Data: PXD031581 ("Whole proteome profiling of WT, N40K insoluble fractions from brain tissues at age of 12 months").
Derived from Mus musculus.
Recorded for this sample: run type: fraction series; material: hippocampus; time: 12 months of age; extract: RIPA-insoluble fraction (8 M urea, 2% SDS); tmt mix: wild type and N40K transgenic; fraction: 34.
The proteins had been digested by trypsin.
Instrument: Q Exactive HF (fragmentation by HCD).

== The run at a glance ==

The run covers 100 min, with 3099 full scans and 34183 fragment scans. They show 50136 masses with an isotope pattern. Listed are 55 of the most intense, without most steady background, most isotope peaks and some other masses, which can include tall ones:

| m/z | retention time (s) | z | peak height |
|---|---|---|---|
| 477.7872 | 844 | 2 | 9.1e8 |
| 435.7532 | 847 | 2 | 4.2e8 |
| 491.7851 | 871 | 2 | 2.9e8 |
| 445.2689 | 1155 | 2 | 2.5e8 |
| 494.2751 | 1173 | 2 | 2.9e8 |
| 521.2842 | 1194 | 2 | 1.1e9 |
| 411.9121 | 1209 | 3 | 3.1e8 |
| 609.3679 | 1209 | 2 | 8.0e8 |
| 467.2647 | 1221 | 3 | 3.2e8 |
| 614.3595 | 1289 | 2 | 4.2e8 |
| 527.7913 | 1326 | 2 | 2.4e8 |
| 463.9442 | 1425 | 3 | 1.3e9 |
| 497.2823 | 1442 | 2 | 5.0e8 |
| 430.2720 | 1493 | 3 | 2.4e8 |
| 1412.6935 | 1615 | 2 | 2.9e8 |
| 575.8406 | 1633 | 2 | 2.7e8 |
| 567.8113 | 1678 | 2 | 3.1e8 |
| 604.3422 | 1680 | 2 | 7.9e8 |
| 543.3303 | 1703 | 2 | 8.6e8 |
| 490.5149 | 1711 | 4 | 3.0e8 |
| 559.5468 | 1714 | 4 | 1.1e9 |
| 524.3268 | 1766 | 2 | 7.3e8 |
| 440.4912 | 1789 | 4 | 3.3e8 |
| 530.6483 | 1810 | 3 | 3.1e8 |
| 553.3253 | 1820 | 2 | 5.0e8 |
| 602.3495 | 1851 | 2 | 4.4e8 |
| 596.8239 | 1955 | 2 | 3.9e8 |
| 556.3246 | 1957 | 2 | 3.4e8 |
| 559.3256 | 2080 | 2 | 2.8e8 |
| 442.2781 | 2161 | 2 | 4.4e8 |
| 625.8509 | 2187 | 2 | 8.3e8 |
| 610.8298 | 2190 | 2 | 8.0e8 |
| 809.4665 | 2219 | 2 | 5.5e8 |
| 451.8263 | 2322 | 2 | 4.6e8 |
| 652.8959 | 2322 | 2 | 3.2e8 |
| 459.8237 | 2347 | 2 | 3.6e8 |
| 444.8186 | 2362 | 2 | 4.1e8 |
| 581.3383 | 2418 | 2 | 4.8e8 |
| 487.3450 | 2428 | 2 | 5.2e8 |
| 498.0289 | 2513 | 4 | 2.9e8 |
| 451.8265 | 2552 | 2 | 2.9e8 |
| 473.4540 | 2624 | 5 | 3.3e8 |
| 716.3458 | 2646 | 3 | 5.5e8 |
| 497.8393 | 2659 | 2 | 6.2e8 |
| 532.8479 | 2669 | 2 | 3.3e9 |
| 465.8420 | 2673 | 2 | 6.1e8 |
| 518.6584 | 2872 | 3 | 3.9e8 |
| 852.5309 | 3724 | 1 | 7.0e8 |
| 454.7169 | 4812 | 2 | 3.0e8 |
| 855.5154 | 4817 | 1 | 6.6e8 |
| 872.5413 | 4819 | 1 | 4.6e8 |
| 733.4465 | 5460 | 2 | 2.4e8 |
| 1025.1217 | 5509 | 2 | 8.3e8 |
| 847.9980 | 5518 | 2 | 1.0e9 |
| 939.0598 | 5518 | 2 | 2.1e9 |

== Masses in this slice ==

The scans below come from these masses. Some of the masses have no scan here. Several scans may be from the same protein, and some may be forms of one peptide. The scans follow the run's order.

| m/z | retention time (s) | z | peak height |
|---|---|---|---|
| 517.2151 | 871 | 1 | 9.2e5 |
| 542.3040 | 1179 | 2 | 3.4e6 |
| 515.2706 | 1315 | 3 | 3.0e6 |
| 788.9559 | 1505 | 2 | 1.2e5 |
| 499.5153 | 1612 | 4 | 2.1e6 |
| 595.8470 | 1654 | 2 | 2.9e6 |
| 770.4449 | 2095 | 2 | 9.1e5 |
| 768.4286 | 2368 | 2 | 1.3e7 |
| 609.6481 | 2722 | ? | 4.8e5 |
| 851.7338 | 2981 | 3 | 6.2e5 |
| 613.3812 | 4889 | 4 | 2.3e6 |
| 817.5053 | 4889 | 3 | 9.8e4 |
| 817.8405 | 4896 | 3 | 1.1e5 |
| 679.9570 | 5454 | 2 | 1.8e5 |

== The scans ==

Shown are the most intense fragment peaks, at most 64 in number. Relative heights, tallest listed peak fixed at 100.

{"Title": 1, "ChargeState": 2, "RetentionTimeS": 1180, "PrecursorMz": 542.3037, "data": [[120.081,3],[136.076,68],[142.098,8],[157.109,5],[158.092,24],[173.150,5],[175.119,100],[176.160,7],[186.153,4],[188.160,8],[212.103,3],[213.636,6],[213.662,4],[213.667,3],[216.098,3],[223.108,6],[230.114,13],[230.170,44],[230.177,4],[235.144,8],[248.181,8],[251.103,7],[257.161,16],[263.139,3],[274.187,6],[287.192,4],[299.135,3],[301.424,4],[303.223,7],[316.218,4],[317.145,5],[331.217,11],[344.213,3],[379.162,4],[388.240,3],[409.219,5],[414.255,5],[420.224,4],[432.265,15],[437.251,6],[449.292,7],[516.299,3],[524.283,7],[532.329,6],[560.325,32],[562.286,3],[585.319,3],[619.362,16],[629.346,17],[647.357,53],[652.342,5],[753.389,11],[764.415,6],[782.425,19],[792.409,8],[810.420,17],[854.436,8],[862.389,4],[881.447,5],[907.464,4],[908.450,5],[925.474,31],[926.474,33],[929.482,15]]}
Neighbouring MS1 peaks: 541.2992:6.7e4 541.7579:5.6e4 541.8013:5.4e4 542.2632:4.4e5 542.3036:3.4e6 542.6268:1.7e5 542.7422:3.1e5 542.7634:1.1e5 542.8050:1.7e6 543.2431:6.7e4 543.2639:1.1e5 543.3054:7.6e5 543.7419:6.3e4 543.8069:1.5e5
Ions assigned: 175.119 (y1); 274.187 (y2); 437.251 (y3); 524.283 (y4); 652.342 (y5); 753.389 (y6); 331.217 (b1); 432.265 (b2); 560.325 (b3); 647.357 (b4); 810.420 (b5); 157.109 (y1-H2O); 158.092 (y1-NH3); 257.161 (y2-NH3); 420.224 (y3-NH3); 414.255 (b2-H2O); 629.346 (b4-H2O); 792.409 (b5-H2O); 303.223 (a1); 532.329 (a3); 619.362 (a4); 782.425 (a5); 212.103 (internal-TQ-H2O); 216.098 (internal-QS); 223.108 (internal-SY-CO); 230.114 (internal-TQ); 235.144 (internal-YV-CO); 251.103 (internal-SY); 263.139 (internal-YV); 299.135 (internal-TQS-H2O); 317.145 (internal-TQS); 379.162 (internal-QSY); 136.076 (Y immonium); 230.170 (whole tag)
ID: [+229.1629]-TTQSYVR
Probability: 99%

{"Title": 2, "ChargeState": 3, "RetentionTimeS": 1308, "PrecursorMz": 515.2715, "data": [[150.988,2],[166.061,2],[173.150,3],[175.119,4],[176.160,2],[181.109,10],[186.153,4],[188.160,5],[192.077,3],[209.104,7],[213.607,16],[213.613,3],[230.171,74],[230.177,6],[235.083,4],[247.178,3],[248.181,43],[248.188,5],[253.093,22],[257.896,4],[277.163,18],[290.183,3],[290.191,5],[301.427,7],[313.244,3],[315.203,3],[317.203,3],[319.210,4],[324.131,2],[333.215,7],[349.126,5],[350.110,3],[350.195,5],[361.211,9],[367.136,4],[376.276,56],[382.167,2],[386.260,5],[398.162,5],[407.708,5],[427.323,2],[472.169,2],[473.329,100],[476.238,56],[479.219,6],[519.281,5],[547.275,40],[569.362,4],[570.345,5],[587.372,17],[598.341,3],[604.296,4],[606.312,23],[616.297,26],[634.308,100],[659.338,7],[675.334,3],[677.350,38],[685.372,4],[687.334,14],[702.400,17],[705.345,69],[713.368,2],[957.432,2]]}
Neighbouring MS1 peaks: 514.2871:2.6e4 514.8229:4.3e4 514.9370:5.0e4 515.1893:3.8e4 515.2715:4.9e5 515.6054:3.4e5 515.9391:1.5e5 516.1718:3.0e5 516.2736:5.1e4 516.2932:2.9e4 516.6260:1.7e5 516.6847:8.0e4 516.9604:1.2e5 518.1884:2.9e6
Ions assigned: 376.276 (y1); 473.329 (y2); 587.372 (y3); 702.400 (y4); 361.211 (b1); 476.238 (b2); 547.275 (b3); 634.308 (b4); 705.345 (b5); 957.432 (b7); 479.219 (b7^2); 569.362 (y3-H2O); 570.345 (y3-NH3); 685.372 (y4-NH3); 616.297 (b4-H2O); 687.334 (b5-H2O); 333.215 (a1); 519.281 (a3); 606.312 (a4); 677.350 (a5); 181.109 (internal-AH-CO); 209.104 (internal-AH); 253.093 (internal-HD); 324.131 (internal-AHD); 367.136 (internal-HDN); 230.171 (whole tag)
ID: [+229.1629]-MDASAHDNPK[+229.1629]
Probability: 99%

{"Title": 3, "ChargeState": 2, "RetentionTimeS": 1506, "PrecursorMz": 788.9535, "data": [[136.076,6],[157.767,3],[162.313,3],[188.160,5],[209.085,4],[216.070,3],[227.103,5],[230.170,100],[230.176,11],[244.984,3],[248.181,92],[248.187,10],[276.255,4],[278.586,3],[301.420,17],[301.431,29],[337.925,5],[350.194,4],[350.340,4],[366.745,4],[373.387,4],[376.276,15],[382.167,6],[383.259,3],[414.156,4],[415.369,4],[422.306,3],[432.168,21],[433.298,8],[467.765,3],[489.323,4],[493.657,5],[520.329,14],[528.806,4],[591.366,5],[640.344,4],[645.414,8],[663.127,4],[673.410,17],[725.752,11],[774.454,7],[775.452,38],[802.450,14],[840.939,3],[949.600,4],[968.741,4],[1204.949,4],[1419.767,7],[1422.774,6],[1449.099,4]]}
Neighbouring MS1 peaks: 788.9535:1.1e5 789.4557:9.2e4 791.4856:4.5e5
Ions assigned: 376.276 (y1); 433.298 (y2); 520.329 (y3); 591.366 (y4); 775.452 (y6); 673.410 (b4); 802.450 (b5); 227.103 (b2-H2O); 645.414 (a4); 774.454 (a5); 230.170 (whole tag)
ID: [+42.0106]-TTAK[+229.1629]EPSASGK[+229.1629]
Probability: 99%

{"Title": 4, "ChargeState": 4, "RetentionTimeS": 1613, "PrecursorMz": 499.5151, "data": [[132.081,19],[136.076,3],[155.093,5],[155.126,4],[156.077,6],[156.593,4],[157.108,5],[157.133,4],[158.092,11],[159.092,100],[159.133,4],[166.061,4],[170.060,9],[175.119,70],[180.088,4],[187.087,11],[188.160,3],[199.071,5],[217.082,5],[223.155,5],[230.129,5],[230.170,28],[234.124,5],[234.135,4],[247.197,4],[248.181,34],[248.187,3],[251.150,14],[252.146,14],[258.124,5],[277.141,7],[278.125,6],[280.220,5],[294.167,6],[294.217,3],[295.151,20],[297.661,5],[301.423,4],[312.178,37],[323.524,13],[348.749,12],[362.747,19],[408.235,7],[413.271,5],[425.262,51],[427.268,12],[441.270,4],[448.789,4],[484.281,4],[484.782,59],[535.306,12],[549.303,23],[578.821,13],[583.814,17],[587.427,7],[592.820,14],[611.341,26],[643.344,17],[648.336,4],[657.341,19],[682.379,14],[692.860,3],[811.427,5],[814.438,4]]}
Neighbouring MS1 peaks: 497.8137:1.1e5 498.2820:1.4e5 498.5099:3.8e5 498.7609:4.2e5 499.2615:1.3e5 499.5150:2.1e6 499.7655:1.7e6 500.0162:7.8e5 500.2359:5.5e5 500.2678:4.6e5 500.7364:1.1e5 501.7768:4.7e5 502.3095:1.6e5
Ions assigned: 175.119 (y1); 312.178 (y2); 156.593 (y2^2); 425.262 (y3); 611.341 (y4); 682.379 (y5); 811.427 (y6); 587.427 (b1); 294.217 (b1^2); 362.747 (b2^2); 427.268 (b3^2); 484.782 (b4^2); 323.524 (b4^3); 549.303 (b5^2); 592.820 (b6^2); 657.341 (b7^2); 692.860 (b8^2); 157.108 (y1-H2O); 158.092 (y1-NH3); 294.167 (y2-H2O); 295.151 (y2-NH3); 408.235 (y3-NH3); 297.661 (y4-NH3^2); 583.814 (b6-H2O^2); 648.336 (b7-H2O^2); 199.071 (internal-ES-H2O); 217.082 (internal-ES); 223.155 (internal-LH-CO); 230.129 (internal-AW-CO); 251.150 (internal-LH); 258.124 (internal-AW); 159.092 (W immonium); 230.170 (whole tag)
ID: [+229.1629]-K[+229.1629]HEDESEAWLHR
Probability: 90%

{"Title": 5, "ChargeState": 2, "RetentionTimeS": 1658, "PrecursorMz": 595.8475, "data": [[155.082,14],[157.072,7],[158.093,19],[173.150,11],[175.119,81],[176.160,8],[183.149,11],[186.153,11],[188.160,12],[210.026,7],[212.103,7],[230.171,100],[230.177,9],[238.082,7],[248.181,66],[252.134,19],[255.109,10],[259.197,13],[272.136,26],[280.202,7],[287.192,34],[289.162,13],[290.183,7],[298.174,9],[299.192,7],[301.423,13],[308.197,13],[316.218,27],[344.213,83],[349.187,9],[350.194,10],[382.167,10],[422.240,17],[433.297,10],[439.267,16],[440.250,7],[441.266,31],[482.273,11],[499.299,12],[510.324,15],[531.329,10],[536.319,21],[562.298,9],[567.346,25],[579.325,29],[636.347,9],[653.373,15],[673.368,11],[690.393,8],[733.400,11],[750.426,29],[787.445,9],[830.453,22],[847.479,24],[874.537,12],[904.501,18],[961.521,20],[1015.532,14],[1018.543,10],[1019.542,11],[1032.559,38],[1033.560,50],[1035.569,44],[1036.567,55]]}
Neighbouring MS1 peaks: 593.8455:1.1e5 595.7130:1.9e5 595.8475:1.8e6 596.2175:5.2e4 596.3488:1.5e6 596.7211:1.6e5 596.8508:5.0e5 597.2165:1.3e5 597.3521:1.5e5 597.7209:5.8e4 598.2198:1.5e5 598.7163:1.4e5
Ions assigned: 175.119 (y1); 289.162 (y2); 499.299 (y4); 653.373 (y6); 750.426 (y7); 847.479 (y8); 904.501 (y9); 287.192 (b1); 344.213 (b2); 441.266 (b3); 158.093 (y1-NH3); 272.136 (y2-NH3); 482.273 (y4-NH3); 579.325 (y5-NH3); 636.347 (y6-NH3); 733.400 (y7-NH3); 830.453 (y8-NH3); 259.197 (a1); 316.218 (a2); 252.134 (internal-GPP); 308.197 (internal-PPI); 349.187 (internal-PPGP); 422.240 (internal-PPIN); 230.171 (whole tag)
ID: [+229.1629]-GGPPGPPINR
Probability: 99%

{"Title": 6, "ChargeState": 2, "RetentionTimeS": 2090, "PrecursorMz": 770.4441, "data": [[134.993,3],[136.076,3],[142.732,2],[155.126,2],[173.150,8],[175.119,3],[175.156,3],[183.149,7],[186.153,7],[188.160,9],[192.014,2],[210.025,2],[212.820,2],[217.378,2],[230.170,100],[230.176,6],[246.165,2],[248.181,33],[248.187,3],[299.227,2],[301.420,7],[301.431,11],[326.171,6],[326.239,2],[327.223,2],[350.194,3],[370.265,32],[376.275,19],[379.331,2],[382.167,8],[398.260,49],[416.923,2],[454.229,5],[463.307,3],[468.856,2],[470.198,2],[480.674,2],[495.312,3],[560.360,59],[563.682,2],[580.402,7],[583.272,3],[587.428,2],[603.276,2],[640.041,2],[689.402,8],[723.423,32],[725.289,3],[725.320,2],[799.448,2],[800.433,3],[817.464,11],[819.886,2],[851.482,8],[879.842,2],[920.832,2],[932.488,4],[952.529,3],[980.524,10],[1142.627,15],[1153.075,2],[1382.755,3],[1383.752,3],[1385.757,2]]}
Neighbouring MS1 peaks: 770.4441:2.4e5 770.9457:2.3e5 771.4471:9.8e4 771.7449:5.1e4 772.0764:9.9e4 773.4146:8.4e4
Ions assigned: 376.275 (y1); 463.307 (y2); 560.360 (y3); 689.402 (y4); 817.464 (y5); 932.488 (y6); 1142.627 (y8); 327.223 (b1); 398.260 (b2); 495.312 (b3); 723.423 (b5); 851.482 (b6); 980.524 (b7); 799.448 (y5-H2O); 800.433 (y5-NH3); 299.227 (a1); 370.265 (a2); 952.529 (a7); 326.171 (internal-PID); 454.229 (internal-PIDQ); 583.272 (internal-PIDQE); 230.170 (whole tag)
ID: [+229.1629]-PAPIDQEPSK[+229.1629]
Probability: 99%

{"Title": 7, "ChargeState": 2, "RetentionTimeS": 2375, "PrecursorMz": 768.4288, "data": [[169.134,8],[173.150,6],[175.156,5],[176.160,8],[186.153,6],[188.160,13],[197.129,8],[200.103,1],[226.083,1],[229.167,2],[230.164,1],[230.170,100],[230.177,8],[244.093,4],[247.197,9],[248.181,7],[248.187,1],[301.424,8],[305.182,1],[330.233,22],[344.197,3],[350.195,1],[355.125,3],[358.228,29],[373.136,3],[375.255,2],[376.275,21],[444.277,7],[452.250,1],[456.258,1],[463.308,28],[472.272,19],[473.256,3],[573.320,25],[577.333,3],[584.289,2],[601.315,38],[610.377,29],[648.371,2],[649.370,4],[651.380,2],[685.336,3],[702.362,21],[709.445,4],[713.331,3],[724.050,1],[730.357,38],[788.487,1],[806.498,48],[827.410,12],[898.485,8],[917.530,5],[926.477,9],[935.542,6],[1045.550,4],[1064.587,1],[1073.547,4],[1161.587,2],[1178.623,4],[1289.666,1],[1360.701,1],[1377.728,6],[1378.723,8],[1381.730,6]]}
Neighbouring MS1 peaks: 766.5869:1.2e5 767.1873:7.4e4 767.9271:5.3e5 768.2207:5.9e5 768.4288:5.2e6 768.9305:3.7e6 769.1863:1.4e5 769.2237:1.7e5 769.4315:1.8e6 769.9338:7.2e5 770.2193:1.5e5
Ions assigned: 376.275 (y1); 463.308 (y2); 610.377 (y3); 709.445 (y4); 806.498 (y5); 935.542 (y6); 1064.587 (y7); 1178.623 (y8); 358.228 (b1); 472.272 (b2); 601.315 (b3); 730.357 (b4); 827.410 (b5); 926.477 (b6); 1073.547 (b7); 788.487 (y5-H2O); 917.530 (y6-H2O); 584.289 (b3-NH3); 713.331 (b4-NH3); 330.233 (a1); 444.277 (a2); 573.320 (a3); 702.362 (a4); 898.485 (a6); 1045.550 (a7); 169.134 (internal-PV-CO); 197.129 (internal-PV); 226.083 (internal-NE-H2O); 244.093 (internal-NE); 344.197 (internal-PVF); 355.125 (internal-NEE-H2O); 373.136 (internal-NEE); 230.170 (whole tag)
ID: [+229.1629]-QNEEPVFSK[+229.1629]
Probability: 99%

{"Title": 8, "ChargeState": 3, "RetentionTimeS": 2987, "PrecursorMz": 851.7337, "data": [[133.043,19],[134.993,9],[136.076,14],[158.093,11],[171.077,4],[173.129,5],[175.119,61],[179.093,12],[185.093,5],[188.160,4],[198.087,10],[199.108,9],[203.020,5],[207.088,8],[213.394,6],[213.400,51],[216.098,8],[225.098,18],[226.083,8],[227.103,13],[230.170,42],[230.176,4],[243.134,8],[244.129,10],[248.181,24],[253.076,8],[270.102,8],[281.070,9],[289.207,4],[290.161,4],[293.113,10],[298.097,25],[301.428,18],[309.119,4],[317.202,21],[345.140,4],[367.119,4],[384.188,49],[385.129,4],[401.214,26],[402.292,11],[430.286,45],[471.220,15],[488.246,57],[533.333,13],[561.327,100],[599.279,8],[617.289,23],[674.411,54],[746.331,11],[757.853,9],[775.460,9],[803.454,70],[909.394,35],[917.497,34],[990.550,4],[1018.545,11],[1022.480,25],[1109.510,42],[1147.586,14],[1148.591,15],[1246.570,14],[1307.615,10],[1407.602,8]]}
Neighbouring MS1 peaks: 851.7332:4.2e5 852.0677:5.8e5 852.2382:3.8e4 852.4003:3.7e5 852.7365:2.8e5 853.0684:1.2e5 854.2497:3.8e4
Ions assigned: 175.119 (y1); 401.214 (y3); 488.246 (y4); 617.289 (y5); 746.331 (y6); 909.394 (y7); 1022.480 (y8); 1109.510 (y9); 1246.570 (y10); 317.202 (b1); 430.286 (b2); 561.327 (b3); 674.411 (b4); 803.454 (b5); 917.497 (b6); 1018.545 (b7); 1147.586 (b8); 1307.615 (b9); 158.093 (y1-NH3); 384.188 (y3-NH3); 471.220 (y4-NH3); 599.279 (y5-H2O); 289.207 (a1); 402.292 (a2); 533.333 (a3); 775.460 (a5); 990.550 (a7); 185.093 (internal-SP); 198.087 (internal-NT-H2O); 199.108 (internal-PE-CO); 207.088 (internal-HS-H2O); 216.098 (internal-NT); 225.098 (internal-HS); 227.103 (internal-PE); 243.134 (internal-LE); 270.102 (internal-C[+57.0215]H-CO); 293.113 (internal-YE); 298.097 (internal-C[+57.0215]H); 345.140 (internal-ENT); 367.119 (internal-C[+57.0215]HS-H2O); 385.129 (internal-C[+57.0215]HS); 133.043 (C(cam) immonium); 136.076 (Y immonium); 230.170 (whole tag); 1148.591 (b8+i)
ID: [+229.1629]-SLMLENTEC[+57.0215]HSIYEESPER
Probability: 99%

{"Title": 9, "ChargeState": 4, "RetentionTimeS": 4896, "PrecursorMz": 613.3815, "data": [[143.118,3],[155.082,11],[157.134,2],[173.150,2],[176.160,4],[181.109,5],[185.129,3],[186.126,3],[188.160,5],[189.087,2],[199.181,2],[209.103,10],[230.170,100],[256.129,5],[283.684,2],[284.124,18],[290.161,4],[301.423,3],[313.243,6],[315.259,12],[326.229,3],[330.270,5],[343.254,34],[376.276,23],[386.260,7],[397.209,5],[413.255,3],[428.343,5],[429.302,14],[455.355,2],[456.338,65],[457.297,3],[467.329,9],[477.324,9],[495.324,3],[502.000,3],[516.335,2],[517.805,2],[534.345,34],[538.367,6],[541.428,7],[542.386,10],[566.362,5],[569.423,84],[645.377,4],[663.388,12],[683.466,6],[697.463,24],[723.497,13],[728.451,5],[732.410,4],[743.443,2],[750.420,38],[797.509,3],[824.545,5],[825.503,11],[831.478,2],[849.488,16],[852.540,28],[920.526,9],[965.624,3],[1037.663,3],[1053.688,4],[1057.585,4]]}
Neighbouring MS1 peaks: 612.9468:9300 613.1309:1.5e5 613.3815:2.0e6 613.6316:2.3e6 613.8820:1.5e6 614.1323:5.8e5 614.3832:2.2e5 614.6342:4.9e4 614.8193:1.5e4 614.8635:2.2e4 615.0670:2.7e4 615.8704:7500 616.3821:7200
Ions assigned: 376.276 (y1); 477.324 (y2); 534.345 (y3); 663.388 (y4); 750.420 (y5); 849.488 (y6); 920.526 (y7); 1057.585 (y8); 743.443 (y10^2); 343.254 (b1); 456.338 (b2); 569.423 (b3); 723.497 (b5); 852.540 (b6); 965.624 (b7); 697.463 (b9^2); 516.335 (y3-H2O); 645.377 (y4-H2O); 732.410 (y5-H2O); 831.478 (y6-H2O); 315.259 (a1); 428.343 (a2); 541.428 (a3); 824.545 (a6); 155.082 (internal-PG); 157.134 (internal-LA-CO); 181.109 (internal-HA-CO); 185.129 (internal-LA); 209.103 (internal-HA); 284.124 (internal-PGE); 397.209 (internal-LPGE); 429.302 (internal-AK[+229.1629]); 467.329 (internal-K[+229.1629]H-CO); 495.324 (internal-K[+229.1629]H); 542.386 (internal-LAK[+229.1629]); 566.362 (internal-AK[+229.1629]H); 825.503 (internal-PGELAK[+229.1629]); 230.170 (whole tag)
ID: [+229.1629]-LLLPGELAK[+229.1629]HAVSEGTK[+229.1629]
Probability: 99%

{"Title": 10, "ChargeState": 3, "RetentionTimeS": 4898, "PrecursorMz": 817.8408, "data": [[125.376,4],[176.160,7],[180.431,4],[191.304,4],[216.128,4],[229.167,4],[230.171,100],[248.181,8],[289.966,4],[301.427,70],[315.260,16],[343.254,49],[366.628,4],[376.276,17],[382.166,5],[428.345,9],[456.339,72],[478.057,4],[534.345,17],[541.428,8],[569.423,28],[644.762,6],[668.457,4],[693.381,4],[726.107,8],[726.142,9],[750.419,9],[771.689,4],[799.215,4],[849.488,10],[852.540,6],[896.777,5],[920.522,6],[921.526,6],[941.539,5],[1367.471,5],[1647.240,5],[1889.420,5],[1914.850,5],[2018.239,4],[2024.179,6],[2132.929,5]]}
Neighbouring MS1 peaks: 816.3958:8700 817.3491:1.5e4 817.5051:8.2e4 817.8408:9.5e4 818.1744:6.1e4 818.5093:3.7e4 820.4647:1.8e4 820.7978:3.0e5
Ions assigned: 376.276 (y1); 534.345 (y3); 750.419 (y5); 849.488 (y6); 920.522 (y7); 941.539 (y14^2); 343.254 (b1); 456.339 (b2); 569.423 (b3); 852.540 (b6); 315.260 (a1); 428.345 (a2); 541.428 (a3); 230.171 (whole tag); 921.526 (y7+i)
ID: [+229.1629]-LLLPGELAK[+229.1629]HAVSEGTK[+229.1629] picked at isotope +1
Probability: 99%

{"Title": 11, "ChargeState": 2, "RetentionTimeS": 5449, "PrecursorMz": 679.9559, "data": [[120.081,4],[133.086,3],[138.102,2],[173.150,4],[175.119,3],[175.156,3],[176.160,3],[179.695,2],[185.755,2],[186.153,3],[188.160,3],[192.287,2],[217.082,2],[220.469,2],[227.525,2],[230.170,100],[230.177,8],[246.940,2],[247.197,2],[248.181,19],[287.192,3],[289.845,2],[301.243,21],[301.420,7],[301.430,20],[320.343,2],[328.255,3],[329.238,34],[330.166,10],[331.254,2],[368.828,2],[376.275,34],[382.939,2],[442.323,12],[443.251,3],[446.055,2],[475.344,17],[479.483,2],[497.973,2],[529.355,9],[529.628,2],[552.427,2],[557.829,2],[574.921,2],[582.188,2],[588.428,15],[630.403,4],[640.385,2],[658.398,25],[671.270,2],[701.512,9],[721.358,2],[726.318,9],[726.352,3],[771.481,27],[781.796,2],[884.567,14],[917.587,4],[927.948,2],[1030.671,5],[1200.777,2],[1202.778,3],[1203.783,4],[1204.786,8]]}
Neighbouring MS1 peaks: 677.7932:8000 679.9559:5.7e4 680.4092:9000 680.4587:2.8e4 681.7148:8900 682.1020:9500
Ions assigned: 376.275 (y1); 475.344 (y2); 588.428 (y3); 701.512 (y4); 917.587 (y6); 1030.671 (y7); 329.238 (b1); 442.323 (b2); 529.355 (b3); 658.398 (b4); 771.481 (b5); 884.567 (b6); 640.385 (b4-H2O); 301.243 (a1); 630.403 (a4); 217.082 (internal-SE); 330.166 (internal-LSE); 443.251 (internal-LSEL); 230.170 (whole tag)
ID: [+229.1629]-VLSELLVK[+229.1629]
Probability: 99%

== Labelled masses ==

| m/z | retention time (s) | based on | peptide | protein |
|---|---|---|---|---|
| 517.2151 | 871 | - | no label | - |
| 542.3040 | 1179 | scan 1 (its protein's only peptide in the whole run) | [+229.1629]-TTQSYVR | Bdnf (rests on one peptide) |
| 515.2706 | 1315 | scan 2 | [+229.1629]-MDASAHDNPK[+229.1629] | Wdr47 |
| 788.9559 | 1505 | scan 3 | [+42.0106]-TTAK[+229.1629]EPSASGK[+229.1629] | Dpp6 |
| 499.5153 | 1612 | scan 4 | [+229.1629]-K[+229.1629]HEDESEAWLHR | Dpp6 |
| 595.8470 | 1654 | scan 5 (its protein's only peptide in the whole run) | [+229.1629]-GGPPGPPINR | Eif4g1 (rests on one peptide) |
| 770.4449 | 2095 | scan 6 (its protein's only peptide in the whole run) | [+229.1629]-PAPIDQEPSK[+229.1629] | Sars1 (rests on one peptide) |
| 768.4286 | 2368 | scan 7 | [+229.1629]-QNEEPVFSK[+229.1629] | Dpp6 |
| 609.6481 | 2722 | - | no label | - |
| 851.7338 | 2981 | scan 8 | [+229.1629]-SLMLENTEC[+57.0215]HSIYEESPER | Wdr47 |
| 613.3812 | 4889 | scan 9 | [+229.1629]-LLLPGELAK[+229.1629]HAVSEGTK[+229.1629] | H2bc18 (or a close relative) |
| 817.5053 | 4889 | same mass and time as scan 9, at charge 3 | [+229.1629]-LLLPGELAK[+229.1629]HAVSEGTK[+229.1629] | H2bc18 (or a close relative) |
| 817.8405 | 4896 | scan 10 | [+229.1629]-LLLPGELAK[+229.1629]HAVSEGTK[+229.1629] picked at isotope +1 | H2bc18 (or a close relative) |
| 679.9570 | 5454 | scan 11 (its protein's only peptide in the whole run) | [+229.1629]-VLSELLVK[+229.1629] | Lamc3 (rests on one peptide) |

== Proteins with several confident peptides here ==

- Scans 2 and 8: 2 peptides of WD repeat-containing protein 47 (Wdr47, Q8CGF6). These scans cover residues 359-377 and 640-649 of its 920 residues.
- Scans 3, 4 and 7: 3 peptides of A-type potassium channel modulatory protein DPP6 (Dpp6, Q80VM5). These scans cover residues 2-12 and 359-379 of its 803 residues.